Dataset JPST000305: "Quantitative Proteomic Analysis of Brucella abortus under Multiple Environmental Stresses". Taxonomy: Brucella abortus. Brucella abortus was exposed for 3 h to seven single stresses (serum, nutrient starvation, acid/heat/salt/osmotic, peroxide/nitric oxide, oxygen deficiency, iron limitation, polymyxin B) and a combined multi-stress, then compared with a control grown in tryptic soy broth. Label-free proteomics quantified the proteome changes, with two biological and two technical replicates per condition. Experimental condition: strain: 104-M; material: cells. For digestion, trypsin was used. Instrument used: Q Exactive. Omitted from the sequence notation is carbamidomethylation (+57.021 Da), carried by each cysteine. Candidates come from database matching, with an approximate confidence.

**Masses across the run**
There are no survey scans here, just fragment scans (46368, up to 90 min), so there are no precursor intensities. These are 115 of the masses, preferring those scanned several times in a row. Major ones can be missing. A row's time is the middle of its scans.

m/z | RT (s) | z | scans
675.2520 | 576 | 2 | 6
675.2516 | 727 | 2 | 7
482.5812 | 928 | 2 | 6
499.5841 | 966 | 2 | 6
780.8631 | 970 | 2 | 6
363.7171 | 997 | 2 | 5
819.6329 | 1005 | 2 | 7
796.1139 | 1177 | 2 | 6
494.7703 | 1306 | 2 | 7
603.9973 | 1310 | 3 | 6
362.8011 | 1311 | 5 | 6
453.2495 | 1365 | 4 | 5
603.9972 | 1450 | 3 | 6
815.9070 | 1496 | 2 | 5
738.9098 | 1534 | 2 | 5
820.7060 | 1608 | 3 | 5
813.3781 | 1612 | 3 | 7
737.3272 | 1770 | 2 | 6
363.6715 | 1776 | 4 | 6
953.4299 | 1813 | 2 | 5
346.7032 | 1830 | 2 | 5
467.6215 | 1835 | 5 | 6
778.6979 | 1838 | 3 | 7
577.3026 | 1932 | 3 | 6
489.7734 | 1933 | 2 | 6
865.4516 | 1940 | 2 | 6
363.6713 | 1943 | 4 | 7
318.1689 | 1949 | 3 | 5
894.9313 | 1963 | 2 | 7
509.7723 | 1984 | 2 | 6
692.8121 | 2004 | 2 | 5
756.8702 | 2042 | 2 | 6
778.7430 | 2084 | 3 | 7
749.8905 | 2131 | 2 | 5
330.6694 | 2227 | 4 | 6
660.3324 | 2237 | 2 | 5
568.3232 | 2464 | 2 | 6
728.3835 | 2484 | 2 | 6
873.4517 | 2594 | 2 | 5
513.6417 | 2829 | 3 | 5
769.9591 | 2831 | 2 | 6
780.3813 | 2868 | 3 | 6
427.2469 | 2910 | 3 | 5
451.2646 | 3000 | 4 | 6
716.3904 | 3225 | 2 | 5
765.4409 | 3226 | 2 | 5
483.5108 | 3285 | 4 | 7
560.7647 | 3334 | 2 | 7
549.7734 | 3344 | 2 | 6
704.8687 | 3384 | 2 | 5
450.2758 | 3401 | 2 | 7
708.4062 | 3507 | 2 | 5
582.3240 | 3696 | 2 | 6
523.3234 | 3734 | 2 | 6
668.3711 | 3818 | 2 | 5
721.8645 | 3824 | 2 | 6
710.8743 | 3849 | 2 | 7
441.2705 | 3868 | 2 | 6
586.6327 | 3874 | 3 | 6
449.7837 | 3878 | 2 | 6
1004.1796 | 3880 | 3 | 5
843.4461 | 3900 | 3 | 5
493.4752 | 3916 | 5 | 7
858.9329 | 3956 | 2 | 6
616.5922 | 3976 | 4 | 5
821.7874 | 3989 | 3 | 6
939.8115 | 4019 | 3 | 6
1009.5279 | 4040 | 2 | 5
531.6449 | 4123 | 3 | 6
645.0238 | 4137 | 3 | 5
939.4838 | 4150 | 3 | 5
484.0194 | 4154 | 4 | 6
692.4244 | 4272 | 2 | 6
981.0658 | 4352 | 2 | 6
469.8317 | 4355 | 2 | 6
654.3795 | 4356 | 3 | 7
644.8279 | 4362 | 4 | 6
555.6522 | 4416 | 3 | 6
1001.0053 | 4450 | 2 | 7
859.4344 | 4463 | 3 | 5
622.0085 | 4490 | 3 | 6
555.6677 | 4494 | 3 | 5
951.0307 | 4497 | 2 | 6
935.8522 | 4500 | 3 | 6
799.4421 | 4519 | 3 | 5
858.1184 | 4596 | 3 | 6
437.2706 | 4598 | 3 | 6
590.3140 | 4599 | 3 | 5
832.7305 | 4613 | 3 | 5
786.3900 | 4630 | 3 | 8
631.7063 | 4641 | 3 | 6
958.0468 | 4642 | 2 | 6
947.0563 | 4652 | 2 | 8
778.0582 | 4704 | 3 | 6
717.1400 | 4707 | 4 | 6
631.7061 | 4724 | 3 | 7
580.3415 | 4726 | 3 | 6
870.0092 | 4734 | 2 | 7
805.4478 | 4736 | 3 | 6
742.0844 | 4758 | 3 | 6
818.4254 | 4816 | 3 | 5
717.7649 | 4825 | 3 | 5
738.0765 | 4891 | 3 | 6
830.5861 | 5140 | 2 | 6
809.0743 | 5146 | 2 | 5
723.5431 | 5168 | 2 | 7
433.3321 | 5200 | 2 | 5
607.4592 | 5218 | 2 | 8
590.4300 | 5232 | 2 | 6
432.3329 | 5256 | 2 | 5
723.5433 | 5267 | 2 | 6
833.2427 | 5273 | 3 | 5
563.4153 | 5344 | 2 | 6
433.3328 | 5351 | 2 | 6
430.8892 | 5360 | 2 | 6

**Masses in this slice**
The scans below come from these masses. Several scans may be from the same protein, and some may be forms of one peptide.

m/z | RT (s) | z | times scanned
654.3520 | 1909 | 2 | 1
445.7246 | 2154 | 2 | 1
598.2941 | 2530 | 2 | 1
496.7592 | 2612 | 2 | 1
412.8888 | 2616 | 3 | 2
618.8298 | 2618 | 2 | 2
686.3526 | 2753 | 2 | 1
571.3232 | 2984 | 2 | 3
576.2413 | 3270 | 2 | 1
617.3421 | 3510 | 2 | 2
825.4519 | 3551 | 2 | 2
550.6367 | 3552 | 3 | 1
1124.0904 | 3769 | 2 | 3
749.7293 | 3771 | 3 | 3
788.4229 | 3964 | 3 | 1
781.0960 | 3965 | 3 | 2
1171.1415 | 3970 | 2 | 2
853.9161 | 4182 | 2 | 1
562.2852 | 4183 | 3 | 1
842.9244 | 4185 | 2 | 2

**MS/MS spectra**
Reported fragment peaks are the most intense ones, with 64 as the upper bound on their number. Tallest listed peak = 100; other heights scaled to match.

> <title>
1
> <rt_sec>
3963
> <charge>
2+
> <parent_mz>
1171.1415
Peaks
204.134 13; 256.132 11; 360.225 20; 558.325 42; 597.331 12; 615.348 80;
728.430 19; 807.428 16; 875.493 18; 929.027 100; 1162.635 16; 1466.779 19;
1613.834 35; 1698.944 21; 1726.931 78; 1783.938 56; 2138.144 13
Peptide call: AGLQDPNRPIGSFIFLGPTGVGK
Confidence in the match: 90%
Peak identities: 204.134 -> y2 +GK, 360.225 -> y4 +GV, 558.325 -> y6 +PT, 615.348 -> y7 +G, 728.430 -> y8 +L, 875.493 -> y9 +F, 929.027 -> y18++, 1466.779 -> b14, 1613.834 -> b15 +F, 807.428 -> b15++, 1726.931 -> b16 +L, 1783.938 -> b17 +G, 2138.144 -> b21, 597.331 -> y7-H2O, 1698.944 -> a16, 1162.635 -> precursor-NH3++, 256.132 -> int(GPT)

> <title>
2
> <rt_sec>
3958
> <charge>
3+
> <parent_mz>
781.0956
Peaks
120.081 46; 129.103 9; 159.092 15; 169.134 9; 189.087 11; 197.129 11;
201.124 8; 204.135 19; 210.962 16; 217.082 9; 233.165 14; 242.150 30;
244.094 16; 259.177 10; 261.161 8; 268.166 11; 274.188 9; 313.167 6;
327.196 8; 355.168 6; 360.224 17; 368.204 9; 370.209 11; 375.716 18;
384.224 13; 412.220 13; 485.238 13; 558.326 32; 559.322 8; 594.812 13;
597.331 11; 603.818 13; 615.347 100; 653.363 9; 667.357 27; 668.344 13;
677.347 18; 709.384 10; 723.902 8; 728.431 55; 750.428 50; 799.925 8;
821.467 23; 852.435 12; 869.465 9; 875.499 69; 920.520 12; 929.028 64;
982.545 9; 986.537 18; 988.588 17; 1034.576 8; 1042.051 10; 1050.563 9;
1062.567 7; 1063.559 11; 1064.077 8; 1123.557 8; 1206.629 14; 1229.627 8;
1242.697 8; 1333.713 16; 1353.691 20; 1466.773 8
Same neutral mass as scan 1, in a different charge state and at about the same time. Recurring here: scan 1's b14, y2, y4, y6, y7, y8, y9 and y18++.
Peptide call: AGLQDPNRPIGSFIFLGPTGVGK
Confidence in the match: 99%
Peak identities: 204.135 -> y2 +GK, 360.224 -> y4 +GV, 558.326 -> y6 +PT, 615.347 -> y7 +G, 728.431 -> y8 +L, 875.499 -> y9 +F, 988.588 -> y10 +I, 929.028 -> y18++, 986.537 -> y19++ +D, 1050.563 -> y20++ +Q, 242.150 -> b3 +AGL, 370.209 -> b4 +Q, 485.238 -> b5 +D, 852.435 -> b8 +PNR, 1062.567 -> b10 +PI, 1206.629 -> b12 +GS, 603.818 -> b12++, 1353.691 -> b13 +F, 677.347 -> b13++, 1466.773 -> b14 +I, 129.103 -> y1-H2O, 597.331 -> y7-H2O, 559.322 -> y11-H2O++, 920.520 -> y18-NH3++, 1042.051 -> y20-NH3++, 594.812 -> b12-H2O++, 668.344 -> b13-H2O++, 1034.576 -> a10, 233.165 -> int(FI-CO), 244.094 -> int(QD), 261.161 -> int(FI), 268.166 -> int(PIG), 368.204 -> int(PNR), 412.220 -> int(PTGVG), 120.081 -> Imm-F

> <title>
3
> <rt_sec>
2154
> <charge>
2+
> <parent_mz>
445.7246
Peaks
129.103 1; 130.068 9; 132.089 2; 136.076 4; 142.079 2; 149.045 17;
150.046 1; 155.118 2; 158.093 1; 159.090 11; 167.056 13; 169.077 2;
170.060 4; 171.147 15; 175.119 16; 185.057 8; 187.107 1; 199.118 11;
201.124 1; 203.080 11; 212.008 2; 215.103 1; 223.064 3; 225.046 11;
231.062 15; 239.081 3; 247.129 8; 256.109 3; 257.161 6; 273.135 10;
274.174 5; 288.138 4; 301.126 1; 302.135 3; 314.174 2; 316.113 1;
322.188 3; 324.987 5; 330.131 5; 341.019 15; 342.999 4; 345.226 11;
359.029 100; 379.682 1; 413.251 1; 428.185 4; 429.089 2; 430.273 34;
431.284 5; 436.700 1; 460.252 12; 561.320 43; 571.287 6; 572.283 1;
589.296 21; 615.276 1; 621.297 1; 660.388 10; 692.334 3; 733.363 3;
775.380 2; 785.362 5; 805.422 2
Peptide call: DDVMGVVR
Confidence in the match: 99%
Peak identities: 175.119 -> y1 +R, 561.320 -> y5, 660.388 -> y6 +V, 231.062 -> b2 +DD, 330.131 -> b3 +V, 158.093 -> y1-NH3, 257.161 -> y2-NH3, 413.251 -> y4-NH3, 322.188 -> y6-NH3++, 302.135 -> a3, 288.138 -> int(VMG)

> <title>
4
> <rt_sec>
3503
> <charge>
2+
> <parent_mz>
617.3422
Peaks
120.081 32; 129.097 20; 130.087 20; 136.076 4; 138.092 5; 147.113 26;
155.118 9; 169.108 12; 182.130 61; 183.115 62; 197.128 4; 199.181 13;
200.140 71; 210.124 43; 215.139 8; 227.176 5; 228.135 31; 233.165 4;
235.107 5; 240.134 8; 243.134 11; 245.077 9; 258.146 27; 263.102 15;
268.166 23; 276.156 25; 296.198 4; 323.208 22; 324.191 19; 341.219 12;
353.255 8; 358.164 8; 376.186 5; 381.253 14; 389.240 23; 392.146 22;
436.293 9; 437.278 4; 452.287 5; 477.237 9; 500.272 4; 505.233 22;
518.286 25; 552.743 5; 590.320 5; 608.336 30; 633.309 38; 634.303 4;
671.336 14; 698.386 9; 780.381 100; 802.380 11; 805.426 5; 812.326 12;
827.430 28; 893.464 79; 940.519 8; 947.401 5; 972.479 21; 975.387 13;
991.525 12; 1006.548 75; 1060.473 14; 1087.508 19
Peptide call: QVILFDEIEK
Confidence in the match: 99%
Peak identities: 147.113 -> y1 +K, 276.156 -> y2 +E, 389.240 -> y3 +I, 518.286 -> y4 +E, 633.309 -> y5 +D, 780.381 -> y6 +F, 893.464 -> y7 +L, 1006.548 -> y8 +I, 228.135 -> b2 +QV, 341.219 -> b3 +I, 130.087 -> y1-NH3, 258.146 -> y2-H2O, 500.272 -> y4-H2O, 210.124 -> b2-H2O, 323.208 -> b3-H2O, 324.191 -> b3-NH3, 436.293 -> b4-H2O, 437.278 -> b4-NH3, 698.386 -> b6-H2O, 827.430 -> b7-H2O, 940.519 -> b8-H2O, 200.140 -> a2, 608.336 -> precursor-H2O++, 199.181 -> int(IL-CO), 215.139 -> int(EI-CO), 227.176 -> int(IL), 235.107 -> int(FD-CO), 243.134 -> int(EI), 245.077 -> int(DE), 263.102 -> int(FD), 358.164 -> int(DEI), 376.186 -> int(LFD), 392.146 -> int(FDE), 505.233 -> int(LFDE), 120.081 -> Imm-F

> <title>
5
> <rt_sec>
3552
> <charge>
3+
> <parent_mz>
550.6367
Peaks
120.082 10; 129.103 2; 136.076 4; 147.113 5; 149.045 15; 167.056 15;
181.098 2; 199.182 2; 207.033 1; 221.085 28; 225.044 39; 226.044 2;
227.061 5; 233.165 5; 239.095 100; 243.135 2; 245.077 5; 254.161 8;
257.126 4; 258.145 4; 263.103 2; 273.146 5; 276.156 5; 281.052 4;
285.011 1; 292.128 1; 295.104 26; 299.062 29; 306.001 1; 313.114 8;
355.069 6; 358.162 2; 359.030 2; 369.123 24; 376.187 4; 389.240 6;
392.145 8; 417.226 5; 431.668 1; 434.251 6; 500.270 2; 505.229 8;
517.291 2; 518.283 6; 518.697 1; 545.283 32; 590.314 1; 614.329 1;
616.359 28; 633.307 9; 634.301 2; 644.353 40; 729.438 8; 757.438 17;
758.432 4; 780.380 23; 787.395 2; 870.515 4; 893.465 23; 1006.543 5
Compared with scan 4, the neutral mass is about 416.22 Da heavier. Recurring here: that scan's y1, y2, y3, y4, y5, y6, y7 and y8. Moved by the same mass: scan 4's b2 to 644.353 (b5 here), b3 to 757.438 (b6 here).
Peptide call: RPYQVILFDEIEK
Confidence in the match: 99%
Peak identities: 147.113 -> y1 +K, 276.156 -> y2 +E, 389.240 -> y3 +I, 518.283 -> y4 +E, 633.307 -> y5 +D, 780.380 -> y6 +F, 893.465 -> y7 +L, 1006.543 -> y8 +I, 254.161 -> b2 +RP, 417.226 -> b3 +Y, 545.283 -> b4 +Q, 273.146 -> b4++, 644.353 -> b5 +V, 757.438 -> b6 +I, 870.515 -> b7 +L, 129.103 -> y1-H2O, 258.145 -> y2-H2O, 500.270 -> y4-H2O, 517.291 -> a4, 616.359 -> a5, 729.438 -> a6, 358.162 -> int(DEI), 376.187 -> int(LFD), 392.145 -> int(FDE), 505.229 -> int(LFDE), 120.082 -> Imm-F, 136.076 -> Imm-Y

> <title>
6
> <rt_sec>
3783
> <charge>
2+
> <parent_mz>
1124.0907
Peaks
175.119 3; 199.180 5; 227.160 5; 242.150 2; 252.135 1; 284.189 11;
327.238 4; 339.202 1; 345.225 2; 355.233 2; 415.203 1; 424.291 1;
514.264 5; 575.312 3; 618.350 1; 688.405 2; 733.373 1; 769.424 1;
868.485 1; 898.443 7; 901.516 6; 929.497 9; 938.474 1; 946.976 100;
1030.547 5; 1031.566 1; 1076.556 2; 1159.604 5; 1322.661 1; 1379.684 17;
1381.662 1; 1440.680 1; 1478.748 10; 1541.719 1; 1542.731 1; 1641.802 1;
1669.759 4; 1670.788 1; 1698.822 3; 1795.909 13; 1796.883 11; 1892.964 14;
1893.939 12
Peptide call: LIGAPPGYVGYEEGGVLTEAVR
Confidence in the match: 99%
Peak identities: 175.119 -> y1 +R, 345.225 -> y3 +AV, 575.312 -> y5 +TE, 688.405 -> y6 +L, 901.516 -> y9 +GGV, 1030.547 -> y10 +E, 1159.604 -> y11 +E, 1322.661 -> y12 +Y, 1379.684 -> y13 +G, 1478.748 -> y14 +V, 1641.802 -> y15 +Y, 1698.822 -> y16 +G, 1795.909 -> y17 +P, 898.443 -> y17++, 1892.964 -> y18 +P, 946.976 -> y18++, 355.233 -> b4, 769.424 -> b8, 868.485 -> b9 +V, 938.474 -> y18-NH3++, 199.180 -> a2, 327.238 -> a4, 242.150 -> int(IGA), 252.135 -> int(PPG), 339.202 -> int(IGAP), 514.264 -> int(PPGYV)

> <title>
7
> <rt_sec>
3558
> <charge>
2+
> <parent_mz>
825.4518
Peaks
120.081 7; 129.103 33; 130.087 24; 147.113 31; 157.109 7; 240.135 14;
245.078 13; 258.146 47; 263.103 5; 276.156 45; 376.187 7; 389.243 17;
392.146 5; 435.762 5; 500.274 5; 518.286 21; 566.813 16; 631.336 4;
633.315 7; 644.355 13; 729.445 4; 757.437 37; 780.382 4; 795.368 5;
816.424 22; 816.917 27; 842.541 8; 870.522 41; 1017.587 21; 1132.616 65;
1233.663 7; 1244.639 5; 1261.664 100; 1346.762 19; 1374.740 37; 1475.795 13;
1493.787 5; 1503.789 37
The same neutral mass as scan 5, in a different charge state and at about the same time. Recurring here: scan 5's b6, b7, y1, y2, y3, y4, y5 and y6.
Peptide call: RPYQVILFDEIEK
Confidence in the match: 99%
Peak identities: 147.113 -> y1 +K, 276.156 -> y2 +E, 389.243 -> y3 +I, 518.286 -> y4 +E, 633.315 -> y5 +D, 780.382 -> y6 +F, 1233.663 -> y10, 1493.787 -> y12 +PY, 644.355 -> b5, 757.437 -> b6 +I, 870.522 -> b7 +L, 435.762 -> b7++, 1017.587 -> b8 +F, 1132.616 -> b9 +D, 566.813 -> b9++, 1261.664 -> b10 +E, 631.336 -> b10++, 1374.740 -> b11 +I, 1503.789 -> b12 +E, 129.103 -> y1-H2O, 130.087 -> y1-NH3, 258.146 -> y2-H2O, 500.274 -> y4-H2O, 1475.795 -> y12-H2O, 1244.639 -> b10-NH3, 729.445 -> a6, 245.078 -> int(DE), 263.103 -> int(FD), 376.187 -> int(LFD), 392.146 -> int(FDE), 120.081 -> Imm-F

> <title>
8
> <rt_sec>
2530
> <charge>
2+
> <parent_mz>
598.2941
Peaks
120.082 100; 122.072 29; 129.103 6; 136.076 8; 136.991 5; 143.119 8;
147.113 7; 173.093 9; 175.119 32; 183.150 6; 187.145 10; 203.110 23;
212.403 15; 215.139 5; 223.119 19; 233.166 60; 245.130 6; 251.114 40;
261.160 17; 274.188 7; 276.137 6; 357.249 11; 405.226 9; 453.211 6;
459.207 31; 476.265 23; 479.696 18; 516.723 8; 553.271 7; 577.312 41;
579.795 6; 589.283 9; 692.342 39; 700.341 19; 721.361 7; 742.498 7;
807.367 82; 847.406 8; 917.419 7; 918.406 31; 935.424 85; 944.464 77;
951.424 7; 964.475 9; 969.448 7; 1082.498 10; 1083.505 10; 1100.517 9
Peptide call: LFQDDTAMVR
Confidence in the match: 99%
Peak identities: 175.119 -> y1 +R, 274.188 -> y2 +V, 405.226 -> y3 +M, 476.265 -> y4 +A, 577.312 -> y5 +T, 692.342 -> y6 +D, 807.367 -> y7 +D, 935.424 -> y8 +Q, 1082.498 -> y9 +F, 261.160 -> b2 +LF, 917.419 -> y8-H2O, 918.406 -> y8-NH3, 459.207 -> y8-H2O++, 233.166 -> a2, 589.283 -> precursor-H2O++, 173.093 -> int(TA), 276.137 -> int(FQ), 120.082 -> Imm-F, 1083.505 -> y9 isotope

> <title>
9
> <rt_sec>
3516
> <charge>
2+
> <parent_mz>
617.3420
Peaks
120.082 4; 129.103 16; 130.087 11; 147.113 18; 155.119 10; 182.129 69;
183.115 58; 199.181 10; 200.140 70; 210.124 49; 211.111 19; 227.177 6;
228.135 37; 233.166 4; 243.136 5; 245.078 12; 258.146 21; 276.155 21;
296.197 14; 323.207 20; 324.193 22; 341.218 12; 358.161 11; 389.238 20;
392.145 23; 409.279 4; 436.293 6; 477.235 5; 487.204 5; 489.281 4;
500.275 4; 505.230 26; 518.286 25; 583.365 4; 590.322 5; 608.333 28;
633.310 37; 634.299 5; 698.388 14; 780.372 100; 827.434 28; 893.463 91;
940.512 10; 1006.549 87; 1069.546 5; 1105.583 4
The same precursor as scan 4 and at about the same time. The peaks in common include that scan's y1, y2, y3, y4, y5, y6, y7 and y8.
Peptide call: QVILFDEIEK
Confidence in the match: 99%
Peak identities: 147.113 -> y1 +K, 276.155 -> y2 +E, 389.238 -> y3 +I, 518.286 -> y4 +E, 633.310 -> y5 +D, 780.372 -> y6 +F, 893.463 -> y7 +L, 1006.549 -> y8 +I, 228.135 -> b2 +QV, 341.218 -> b3 +I, 129.103 -> y1-H2O, 130.087 -> y1-NH3, 258.146 -> y2-H2O, 500.275 -> y4-H2O, 210.124 -> b2-H2O, 211.111 -> b2-NH3, 323.207 -> b3-H2O, 324.193 -> b3-NH3, 436.293 -> b4-H2O, 583.365 -> b5-H2O, 698.388 -> b6-H2O, 827.434 -> b7-H2O, 940.512 -> b8-H2O, 1069.546 -> b9-H2O, 200.140 -> a2, 608.333 -> precursor-H2O++, 199.181 -> int(IL-CO), 227.177 -> int(IL), 243.136 -> int(EI), 245.078 -> int(DE), 358.161 -> int(DEI), 392.145 -> int(FDE), 487.204 -> int(DEIE), 505.230 -> int(LFDE), 120.082 -> Imm-F

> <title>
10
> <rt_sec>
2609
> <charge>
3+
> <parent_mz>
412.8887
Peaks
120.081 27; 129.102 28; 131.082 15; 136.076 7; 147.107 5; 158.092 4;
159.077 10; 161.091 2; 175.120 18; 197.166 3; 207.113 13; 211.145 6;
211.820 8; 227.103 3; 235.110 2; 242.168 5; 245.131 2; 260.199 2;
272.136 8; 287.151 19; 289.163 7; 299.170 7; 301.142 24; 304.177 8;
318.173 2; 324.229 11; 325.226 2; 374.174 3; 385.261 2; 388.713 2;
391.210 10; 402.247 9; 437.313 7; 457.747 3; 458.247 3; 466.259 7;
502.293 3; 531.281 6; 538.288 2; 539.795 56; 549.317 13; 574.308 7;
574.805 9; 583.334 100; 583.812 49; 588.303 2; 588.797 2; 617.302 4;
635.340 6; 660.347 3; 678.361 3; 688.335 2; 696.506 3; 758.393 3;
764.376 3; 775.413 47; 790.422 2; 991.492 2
Peptide call: ASFRPEFLNR
Confidence in the match: 99%
Peak identities: 175.120 -> y1 +R, 289.163 -> y2 +N, 402.247 -> y3 +L, 549.317 -> y4 +F, 678.361 -> y5 +E, 775.413 -> y6 +P, 466.259 -> y7++ +R, 539.795 -> y8++ +F, 159.077 -> b2 +AS, 158.092 -> y1-NH3, 272.136 -> y2-NH3, 660.347 -> y5-H2O, 758.393 -> y6-NH3, 457.747 -> y7-NH3++, 531.281 -> y8-NH3++, 574.308 -> y9-H2O++, 131.082 -> a2, 207.113 -> int(SF-CO), 227.103 -> int(PE), 235.110 -> int(SF), 304.177 -> int(FR), 374.174 -> int(PEF), 391.210 -> int(SFR), 120.081 -> Imm-F, 574.805 -> y9-H2O++ isotope

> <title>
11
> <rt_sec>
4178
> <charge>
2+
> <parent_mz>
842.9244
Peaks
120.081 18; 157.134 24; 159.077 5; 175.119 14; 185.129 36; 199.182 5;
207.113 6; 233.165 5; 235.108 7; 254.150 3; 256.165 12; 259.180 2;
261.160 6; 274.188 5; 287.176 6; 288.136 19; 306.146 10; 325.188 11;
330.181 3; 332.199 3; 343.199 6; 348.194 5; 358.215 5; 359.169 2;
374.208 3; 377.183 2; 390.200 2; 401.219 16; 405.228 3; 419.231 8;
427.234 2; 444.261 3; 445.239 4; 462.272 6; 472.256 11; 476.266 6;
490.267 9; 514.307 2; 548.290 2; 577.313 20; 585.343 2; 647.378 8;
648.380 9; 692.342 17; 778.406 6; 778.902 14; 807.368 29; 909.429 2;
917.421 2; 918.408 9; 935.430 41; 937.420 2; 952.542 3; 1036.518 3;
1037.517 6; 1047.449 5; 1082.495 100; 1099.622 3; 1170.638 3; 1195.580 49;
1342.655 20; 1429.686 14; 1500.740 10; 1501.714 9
Compared with scan 8, the neutral mass is about 489.26 Da heavier. The peaks in common include that scan's y2, y3, y4, y5, y6, y7, y8 and y9.
Peptide call: ALASFLFQDDTAMVR
Confidence in the match: 99%
Peak identities: 175.119 -> y1 +R, 274.188 -> y2 +V, 405.228 -> y3 +M, 476.266 -> y4 +A, 577.313 -> y5 +T, 692.342 -> y6 +D, 807.368 -> y7 +D, 935.430 -> y8 +Q, 1082.495 -> y9 +F, 1195.580 -> y10 +L, 1342.655 -> y11 +F, 1429.686 -> y12 +S, 185.129 -> b2 +AL, 256.165 -> b3 +A, 343.199 -> b4 +S, 490.267 -> b5 +F, 917.421 -> y8-H2O, 918.408 -> y8-NH3, 325.188 -> b4-H2O, 472.256 -> b5-H2O, 585.343 -> b6-H2O, 157.134 -> a2, 462.272 -> a5, 159.077 -> int(AS), 207.113 -> int(SF-CO), 233.165 -> int(FL-CO), 235.108 -> int(SF), 261.160 -> int(FL), 288.136 -> int(ASF-H2O), 306.146 -> int(ASF), 330.181 -> int(SFL-H2O), 348.194 -> int(SFL), 419.231 -> int(LASF), 120.081 -> Imm-F

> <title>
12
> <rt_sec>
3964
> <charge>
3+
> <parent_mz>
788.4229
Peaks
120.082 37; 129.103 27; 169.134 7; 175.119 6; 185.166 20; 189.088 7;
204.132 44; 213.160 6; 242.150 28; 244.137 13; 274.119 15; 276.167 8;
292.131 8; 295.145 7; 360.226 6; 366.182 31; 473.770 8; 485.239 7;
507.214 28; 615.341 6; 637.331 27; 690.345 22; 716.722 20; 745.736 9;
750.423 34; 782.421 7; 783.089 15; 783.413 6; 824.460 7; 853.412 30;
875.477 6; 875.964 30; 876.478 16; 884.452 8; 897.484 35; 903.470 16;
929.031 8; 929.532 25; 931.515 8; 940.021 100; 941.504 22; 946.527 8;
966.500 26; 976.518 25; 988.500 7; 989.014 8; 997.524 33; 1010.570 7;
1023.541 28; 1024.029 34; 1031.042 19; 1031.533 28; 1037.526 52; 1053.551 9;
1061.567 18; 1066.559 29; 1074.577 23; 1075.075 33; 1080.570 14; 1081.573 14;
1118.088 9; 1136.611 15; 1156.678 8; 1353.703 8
Peptide call: no reliable match

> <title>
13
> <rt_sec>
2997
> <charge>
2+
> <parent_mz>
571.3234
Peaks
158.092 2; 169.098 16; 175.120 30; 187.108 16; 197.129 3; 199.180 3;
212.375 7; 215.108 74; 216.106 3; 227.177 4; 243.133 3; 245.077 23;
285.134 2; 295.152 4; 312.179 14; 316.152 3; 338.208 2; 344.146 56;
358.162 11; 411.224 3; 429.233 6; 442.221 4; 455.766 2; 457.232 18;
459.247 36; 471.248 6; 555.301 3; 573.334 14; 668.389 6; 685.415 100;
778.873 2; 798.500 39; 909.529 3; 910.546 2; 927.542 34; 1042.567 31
Peptide call: VDEIILFHR
Confidence in the match: 99%
Peak identities: 175.120 -> y1 +R, 312.179 -> y2 +H, 459.247 -> y3 +F, 685.415 -> y5 +IL, 798.500 -> y6 +I, 927.542 -> y7 +E, 1042.567 -> y8 +D, 344.146 -> b3 +VDE, 457.232 -> b4 +I, 158.092 -> y1-NH3, 295.152 -> y2-NH3, 442.221 -> y3-NH3, 555.301 -> y4-NH3, 668.389 -> y5-NH3, 909.529 -> y7-H2O, 455.766 -> y7-NH3++, 187.108 -> a2, 316.152 -> a3, 429.233 -> a4, 199.180 -> int(II-CO), 227.177 -> int(II), 243.133 -> int(EI), 245.077 -> int(DE), 285.134 -> int(FH), 358.162 -> int(DEI), 471.248 -> int(DEII)

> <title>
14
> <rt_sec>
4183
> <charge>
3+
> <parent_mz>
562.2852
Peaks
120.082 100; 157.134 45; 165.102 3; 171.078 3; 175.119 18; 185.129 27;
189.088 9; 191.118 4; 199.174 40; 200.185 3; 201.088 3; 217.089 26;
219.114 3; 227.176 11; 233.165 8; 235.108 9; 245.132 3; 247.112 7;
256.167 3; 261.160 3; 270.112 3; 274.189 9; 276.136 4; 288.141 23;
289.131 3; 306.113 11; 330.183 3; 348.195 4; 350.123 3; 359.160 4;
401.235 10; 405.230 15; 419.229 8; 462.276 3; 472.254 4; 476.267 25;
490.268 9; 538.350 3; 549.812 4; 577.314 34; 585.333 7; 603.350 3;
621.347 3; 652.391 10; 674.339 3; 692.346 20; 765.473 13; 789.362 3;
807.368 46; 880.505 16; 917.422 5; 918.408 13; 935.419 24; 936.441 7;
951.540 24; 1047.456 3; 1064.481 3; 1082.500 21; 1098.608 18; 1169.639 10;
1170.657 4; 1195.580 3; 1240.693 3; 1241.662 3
The same neutral mass as scan 11, at another charge and at about the same time. Shared peaks include scan 11's y3, y4, y5, y6, y7, y8, y9 and y10.
Peptide call: ALASFLFQDDTAMVR
Confidence in the match: 99%
Peak identities: 175.119 -> y1 +R, 274.189 -> y2 +V, 405.230 -> y3 +M, 476.267 -> y4 +A, 577.314 -> y5 +T, 692.346 -> y6 +D, 807.368 -> y7 +D, 935.419 -> y8 +Q, 1082.500 -> y9 +F, 1195.580 -> y10 +L, 185.129 -> b2 +AL, 256.167 -> b3 +A, 490.268 -> b5 +SF, 603.350 -> b6 +L, 789.362 -> y7-H2O, 917.422 -> y8-H2O, 918.408 -> y8-NH3, 1064.481 -> y9-H2O, 472.254 -> b5-H2O, 157.134 -> a2, 462.276 -> a5, 233.165 -> int(FL-CO), 235.108 -> int(SF), 261.160 -> int(FL), 276.136 -> int(FQ), 330.183 -> int(SFL-H2O), 348.195 -> int(SFL), 419.229 -> int(LASF), 120.082 -> Imm-F

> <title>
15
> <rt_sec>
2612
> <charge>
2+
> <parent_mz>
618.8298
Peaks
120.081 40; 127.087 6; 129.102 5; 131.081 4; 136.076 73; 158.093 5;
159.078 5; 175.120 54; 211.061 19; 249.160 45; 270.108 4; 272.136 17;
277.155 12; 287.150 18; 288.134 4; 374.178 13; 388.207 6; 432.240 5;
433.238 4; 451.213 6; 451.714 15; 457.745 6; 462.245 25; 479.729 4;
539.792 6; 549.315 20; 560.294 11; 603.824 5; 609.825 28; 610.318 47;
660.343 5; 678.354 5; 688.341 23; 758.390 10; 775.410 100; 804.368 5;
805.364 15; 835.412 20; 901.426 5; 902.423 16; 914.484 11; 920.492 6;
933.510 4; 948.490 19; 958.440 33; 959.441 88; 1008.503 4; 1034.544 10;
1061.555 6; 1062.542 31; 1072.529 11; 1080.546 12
Same neutral mass as scan 10, at another charge and at about the same time. The peaks in common include scan 10's b2, y1, y4, y5, y6 and y8++.
Peptide call: ASFRPEFLNR
Confidence in the match: 99%
Peak identities: 175.120 -> y1 +R, 549.315 -> y4 +FLN, 678.354 -> y5 +E, 775.410 -> y6 +P, 388.207 -> y6++, 539.792 -> y8++ +FR, 159.078 -> b2 +AS, 462.245 -> b4 +FR, 688.341 -> b6 +PE, 835.412 -> b7 +F, 948.490 -> b8 +L, 1062.542 -> b9 +N, 158.093 -> y1-NH3, 272.136 -> y2-NH3, 660.343 -> y5-H2O, 758.390 -> y6-NH3, 914.484 -> y7-NH3, 457.745 -> y7-NH3++, 1061.555 -> y8-NH3, 288.134 -> b3-H2O, 131.081 -> a2, 1034.544 -> a9, 609.825 -> precursor-H2O++, 610.318 -> precursor-NH3++, 120.081 -> Imm-F

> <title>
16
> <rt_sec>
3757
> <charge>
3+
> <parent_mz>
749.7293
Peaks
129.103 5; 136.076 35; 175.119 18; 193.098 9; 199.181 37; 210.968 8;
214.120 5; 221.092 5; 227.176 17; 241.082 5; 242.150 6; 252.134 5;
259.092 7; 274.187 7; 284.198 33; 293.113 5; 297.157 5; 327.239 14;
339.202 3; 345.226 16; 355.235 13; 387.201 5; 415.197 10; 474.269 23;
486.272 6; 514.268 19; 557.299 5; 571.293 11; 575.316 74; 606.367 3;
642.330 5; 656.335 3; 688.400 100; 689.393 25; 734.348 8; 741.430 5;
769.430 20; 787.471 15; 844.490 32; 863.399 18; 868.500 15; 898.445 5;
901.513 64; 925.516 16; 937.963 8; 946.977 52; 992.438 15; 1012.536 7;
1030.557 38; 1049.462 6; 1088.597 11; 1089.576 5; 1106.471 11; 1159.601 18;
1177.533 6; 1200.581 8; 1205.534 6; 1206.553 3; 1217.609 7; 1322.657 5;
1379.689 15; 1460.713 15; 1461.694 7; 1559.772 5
The same neutral mass as scan 6, in a different charge state and at about the same time. Recurring here: that scan's y6, y9, y10, y11, y12, y13, y17++ and y18++.
Peptide call: LIGAPPGYVGYEEGGVLTEAVR
Confidence in the match: 99%
Peak identities: 175.119 -> y1 +R, 274.187 -> y2 +V, 345.226 -> y3 +A, 474.269 -> y4 +E, 575.316 -> y5 +T, 688.400 -> y6 +L, 787.471 -> y7 +V, 844.490 -> y8 +G, 901.513 -> y9 +G, 1030.557 -> y10 +E, 1159.601 -> y11 +E, 1322.657 -> y12 +Y, 1379.689 -> y13 +G, 898.445 -> y17++, 946.977 -> y18++ +P, 227.176 -> b2 +LI, 284.198 -> b3 +G, 355.235 -> b4 +A, 606.367 -> b7 +PPG, 769.430 -> b8 +Y, 868.500 -> b9 +V, 925.516 -> b10 +G, 1460.713 -> b15, 1559.772 -> b16 +V, 1012.536 -> y10-H2O, 571.293 -> y11-H2O++, 937.963 -> y18-H2O++, 199.181 -> a2, 327.239 -> a4, 741.430 -> a8, 193.098 -> int(GY-CO), 214.120 -> int(GGV), 221.092 -> int(GY), 241.082 -> int(EE-H2O), 242.150 -> int(IGA), 252.134 -> int(PPG), 259.092 -> int(EE), 293.113 -> int(YE), 339.202 -> int(IGAP), 415.197 -> int(PPGY), 514.268 -> int(PPGYV), 136.076 -> Imm-Y

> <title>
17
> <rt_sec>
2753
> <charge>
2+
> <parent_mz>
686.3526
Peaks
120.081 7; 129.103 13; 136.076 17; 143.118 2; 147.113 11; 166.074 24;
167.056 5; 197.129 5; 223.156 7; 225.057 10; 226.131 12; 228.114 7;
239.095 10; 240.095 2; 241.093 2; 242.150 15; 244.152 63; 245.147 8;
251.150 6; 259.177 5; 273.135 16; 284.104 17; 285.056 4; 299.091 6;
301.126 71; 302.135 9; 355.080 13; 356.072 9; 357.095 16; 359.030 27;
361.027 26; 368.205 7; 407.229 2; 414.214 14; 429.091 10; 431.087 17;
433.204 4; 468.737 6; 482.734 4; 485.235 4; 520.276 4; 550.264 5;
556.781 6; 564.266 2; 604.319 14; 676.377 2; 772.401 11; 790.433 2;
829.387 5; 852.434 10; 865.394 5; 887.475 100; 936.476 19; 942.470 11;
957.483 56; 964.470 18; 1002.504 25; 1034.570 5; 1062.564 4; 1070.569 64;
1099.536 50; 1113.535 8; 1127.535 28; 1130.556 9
Compared with scan 2, this peptide measures about 969.57 Da lighter. Recurring here: scan 2's b3, b5, b8 and b10.
Peptide call: AGLQDPNRPIGSF
Confidence in the match: 90%
Peak identities: 520.276 -> y5, 676.377 -> y6 +R, 887.475 -> y8 +PN, 1002.504 -> y9 +D, 1130.556 -> y10 +Q, 242.150 -> b3 +AGL, 485.235 -> b5 +QD, 852.434 -> b8 +PNR, 1062.564 -> b10 +PI, 772.401 -> y7-H2O, 1113.535 -> y10-NH3, 556.781 -> y10-H2O++, 1034.570 -> a10, 368.205 -> int(PNR), 120.081 -> Imm-F

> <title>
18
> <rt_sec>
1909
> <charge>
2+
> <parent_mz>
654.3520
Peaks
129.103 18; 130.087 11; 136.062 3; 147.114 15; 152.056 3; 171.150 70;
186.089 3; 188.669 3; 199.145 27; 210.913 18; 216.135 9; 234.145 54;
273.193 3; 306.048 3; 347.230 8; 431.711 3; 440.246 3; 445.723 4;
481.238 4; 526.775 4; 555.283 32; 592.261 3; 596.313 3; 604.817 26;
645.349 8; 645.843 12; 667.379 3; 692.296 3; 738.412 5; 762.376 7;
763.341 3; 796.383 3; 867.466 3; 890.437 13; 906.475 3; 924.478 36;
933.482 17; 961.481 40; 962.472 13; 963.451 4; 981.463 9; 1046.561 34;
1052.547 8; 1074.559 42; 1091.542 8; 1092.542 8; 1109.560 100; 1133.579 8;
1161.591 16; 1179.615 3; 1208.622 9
Peptide call: no confident match

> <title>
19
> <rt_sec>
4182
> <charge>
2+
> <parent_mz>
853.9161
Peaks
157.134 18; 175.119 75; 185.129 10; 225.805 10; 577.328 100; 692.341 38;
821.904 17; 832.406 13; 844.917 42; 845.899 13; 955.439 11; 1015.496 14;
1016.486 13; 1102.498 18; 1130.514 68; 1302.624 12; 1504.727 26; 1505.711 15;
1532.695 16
Peptide call: no reliable match

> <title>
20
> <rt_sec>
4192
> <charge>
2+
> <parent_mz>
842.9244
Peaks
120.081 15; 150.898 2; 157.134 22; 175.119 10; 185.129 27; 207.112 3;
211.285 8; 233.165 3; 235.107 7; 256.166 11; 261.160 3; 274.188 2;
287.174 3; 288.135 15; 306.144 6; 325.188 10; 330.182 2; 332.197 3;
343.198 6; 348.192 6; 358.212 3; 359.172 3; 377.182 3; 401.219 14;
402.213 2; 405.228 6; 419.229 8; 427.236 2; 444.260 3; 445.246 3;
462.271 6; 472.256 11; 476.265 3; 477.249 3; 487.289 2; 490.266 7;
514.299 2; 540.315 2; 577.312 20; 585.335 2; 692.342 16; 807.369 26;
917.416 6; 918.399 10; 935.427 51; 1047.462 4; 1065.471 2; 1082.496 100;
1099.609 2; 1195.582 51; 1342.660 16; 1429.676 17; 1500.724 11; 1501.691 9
Same precursor as scan 11 and at about the same time. Shared peaks include that scan's y5, y6, y7, y8, y9, y10, y11 and y12.
Peptide call: ALASFLFQDDTAMVR
Confidence in the match: 99%
Peak identities: 175.119 -> y1 +R, 274.188 -> y2 +V, 405.228 -> y3 +M, 476.265 -> y4 +A, 577.312 -> y5 +T, 692.342 -> y6 +D, 807.369 -> y7 +D, 935.427 -> y8 +Q, 1082.496 -> y9 +F, 1195.582 -> y10 +L, 1342.660 -> y11 +F, 1429.676 -> y12 +S, 1500.724 -> y13 +A, 185.129 -> b2 +AL, 256.166 -> b3 +A, 343.198 -> b4 +S, 490.266 -> b5 +F, 917.416 -> y8-H2O, 918.399 -> y8-NH3, 1065.471 -> y9-NH3, 325.188 -> b4-H2O, 472.256 -> b5-H2O, 585.335 -> b6-H2O, 157.134 -> a2, 462.271 -> a5, 207.112 -> int(SF-CO), 233.165 -> int(FL-CO), 235.107 -> int(SF), 261.160 -> int(FL), 288.135 -> int(ASF-H2O), 306.144 -> int(ASF), 330.182 -> int(SFL-H2O), 348.192 -> int(SFL), 419.229 -> int(LASF), 120.081 -> Imm-F

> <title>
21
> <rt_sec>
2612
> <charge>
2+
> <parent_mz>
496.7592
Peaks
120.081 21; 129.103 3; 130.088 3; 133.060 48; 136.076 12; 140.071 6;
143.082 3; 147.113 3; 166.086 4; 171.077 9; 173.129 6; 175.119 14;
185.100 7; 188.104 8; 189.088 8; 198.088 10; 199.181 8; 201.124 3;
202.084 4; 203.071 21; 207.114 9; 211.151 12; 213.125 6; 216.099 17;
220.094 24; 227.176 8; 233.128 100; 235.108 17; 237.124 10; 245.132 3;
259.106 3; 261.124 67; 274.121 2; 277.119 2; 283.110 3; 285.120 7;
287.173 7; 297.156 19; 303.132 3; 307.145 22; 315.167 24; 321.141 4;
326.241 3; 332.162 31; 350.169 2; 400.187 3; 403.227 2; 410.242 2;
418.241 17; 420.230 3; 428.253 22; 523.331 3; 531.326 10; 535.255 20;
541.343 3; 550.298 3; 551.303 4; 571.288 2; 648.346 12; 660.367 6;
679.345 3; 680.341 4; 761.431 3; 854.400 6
Peptide call: NTVIIMTSN
Confidence in the match: 99%
Peak identities: 133.060 -> y1 +N, 220.094 -> y2 +S, 321.141 -> y3 +T, 216.099 -> b2 +NT, 315.167 -> b3 +V, 428.253 -> b4 +I, 541.343 -> b5 +I, 202.084 -> y2-H2O, 303.132 -> y3-H2O, 198.088 -> b2-H2O, 297.156 -> b3-H2O, 410.242 -> b4-H2O, 523.331 -> b5-H2O, 188.104 -> a2, 287.173 -> a3

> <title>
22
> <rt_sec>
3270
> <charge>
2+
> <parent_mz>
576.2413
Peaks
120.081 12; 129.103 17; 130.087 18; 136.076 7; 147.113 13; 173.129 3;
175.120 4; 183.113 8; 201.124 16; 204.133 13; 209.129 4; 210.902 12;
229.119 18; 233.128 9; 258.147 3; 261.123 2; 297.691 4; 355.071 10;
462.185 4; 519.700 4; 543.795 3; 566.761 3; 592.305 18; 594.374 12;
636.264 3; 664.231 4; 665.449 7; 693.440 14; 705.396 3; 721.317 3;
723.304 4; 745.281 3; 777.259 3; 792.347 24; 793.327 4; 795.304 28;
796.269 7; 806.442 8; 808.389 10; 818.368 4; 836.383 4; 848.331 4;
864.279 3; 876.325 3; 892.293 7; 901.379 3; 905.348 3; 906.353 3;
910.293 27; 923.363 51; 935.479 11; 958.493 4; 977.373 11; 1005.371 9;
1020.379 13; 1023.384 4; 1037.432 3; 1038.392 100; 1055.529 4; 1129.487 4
Peptide call: IDMSEFMEK + a sodium ion in place of a proton (+21.982 Da) (site open)
Confidence in the match: 90%
Peak identities: 147.113 -> y1 +K, 923.363 -> y7, 462.185 -> y7++, 1038.392 -> y8 +D, 519.700 -> y8++, 229.119 -> b2 +ID, 745.281 -> b6, 876.325 -> b7 +M, 1005.371 -> b8 +E, 129.103 -> y1-H2O, 130.087 -> y1-NH3, 258.147 -> y2-H2O, 905.348 -> y7-H2O, 1020.379 -> y8-H2O, 201.124 -> a2, 848.331 -> a7, 977.373 -> a8, 120.081 -> Imm-F, 906.353 -> y7-H2O isotope

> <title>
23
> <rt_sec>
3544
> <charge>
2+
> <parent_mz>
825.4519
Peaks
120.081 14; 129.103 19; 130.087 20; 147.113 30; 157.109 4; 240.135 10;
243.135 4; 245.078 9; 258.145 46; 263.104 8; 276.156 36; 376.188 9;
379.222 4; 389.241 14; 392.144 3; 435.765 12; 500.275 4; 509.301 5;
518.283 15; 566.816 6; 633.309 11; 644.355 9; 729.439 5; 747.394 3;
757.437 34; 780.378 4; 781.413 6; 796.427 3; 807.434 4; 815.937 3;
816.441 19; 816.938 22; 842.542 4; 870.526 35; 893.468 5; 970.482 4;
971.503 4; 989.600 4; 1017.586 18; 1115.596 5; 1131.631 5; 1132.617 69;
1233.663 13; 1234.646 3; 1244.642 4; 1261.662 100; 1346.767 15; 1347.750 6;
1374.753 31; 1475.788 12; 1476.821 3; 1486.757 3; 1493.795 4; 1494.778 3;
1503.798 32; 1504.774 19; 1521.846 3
Same precursor as scan 7 and at about the same time. The peaks in common include scan 7's y1, y2, y3, y4, y5, y6, y10 and y12.
Peptide call: RPYQVILFDEIEK
Confidence in the match: 99%
Peak identities: 147.113 -> y1 +K, 276.156 -> y2 +E, 389.241 -> y3 +I, 518.283 -> y4 +E, 633.309 -> y5 +D, 780.378 -> y6 +F, 893.468 -> y7 +L, 1233.663 -> y10 +QVI, 1493.795 -> y12 +PY, 747.394 -> y12++, 644.355 -> b5, 757.437 -> b6 +I, 379.222 -> b6++, 870.526 -> b7 +L, 435.765 -> b7++, 1017.586 -> b8 +F, 509.301 -> b8++, 1132.617 -> b9 +D, 566.816 -> b9++, 1261.662 -> b10 +E, 1374.753 -> b11 +I, 1503.798 -> b12 +E, 129.103 -> y1-H2O, 130.087 -> y1-NH3, 258.145 -> y2-H2O, 500.275 -> y4-H2O, 1475.788 -> y12-H2O, 1115.596 -> b9-NH3, 1244.642 -> b10-NH3, 1486.757 -> b12-NH3, 729.439 -> a6, 989.600 -> a8, 816.441 -> precursor-H2O++, 816.938 -> precursor-NH3++, 243.135 -> int(EI), 245.078 -> int(DE), 263.104 -> int(FD), 376.188 -> int(LFD), 392.144 -> int(FDE), 120.081 -> Imm-F

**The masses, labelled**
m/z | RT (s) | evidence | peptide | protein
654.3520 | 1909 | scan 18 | no label | -
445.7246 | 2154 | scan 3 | DDVMGVVR | clpB
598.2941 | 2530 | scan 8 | LFQDDTAMVR | clpB
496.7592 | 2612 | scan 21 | NTVIIMTSN | clpB
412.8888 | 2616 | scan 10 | ASFRPEFLNR | clpB
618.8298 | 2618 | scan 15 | ASFRPEFLNR | clpB
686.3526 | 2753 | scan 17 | AGLQDPNRPIGSF | clpB
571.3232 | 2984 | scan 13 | VDEIILFHR | clpB
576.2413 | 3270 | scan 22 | IDMSEFMEK + a sodium ion in place of a proton (+21.982 Da) (site open) | clpB
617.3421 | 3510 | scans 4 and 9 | QVILFDEIEK | clpB
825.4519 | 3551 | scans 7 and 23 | RPYQVILFDEIEK | clpB
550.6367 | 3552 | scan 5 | RPYQVILFDEIEK | clpB
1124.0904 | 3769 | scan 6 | LIGAPPGYVGYEEGGVLTEAVR | clpB
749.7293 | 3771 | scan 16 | LIGAPPGYVGYEEGGVLTEAVR | clpB
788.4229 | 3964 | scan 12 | no label | -
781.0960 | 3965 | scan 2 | AGLQDPNRPIGSFIFLGPTGVGK | clpB
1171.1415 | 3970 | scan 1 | AGLQDPNRPIGSFIFLGPTGVGK | clpB
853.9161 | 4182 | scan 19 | no label | -
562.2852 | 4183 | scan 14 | ALASFLFQDDTAMVR | clpB
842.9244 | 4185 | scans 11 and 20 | ALASFLFQDDTAMVR | clpB

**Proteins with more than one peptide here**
- Scans 1, 2, 3, 4, 5, 6, 7, 8, 9, 10, 11, 13, 14, 15, 16, 17, 20, 21, 22 and 23: 12 peptides of Chaperone protein ClpB (clpB, Q57B27). These scans cover residues 589-611, 617-640, 646-667, 669-681, 711-719 and 739-765 of its 874 residues.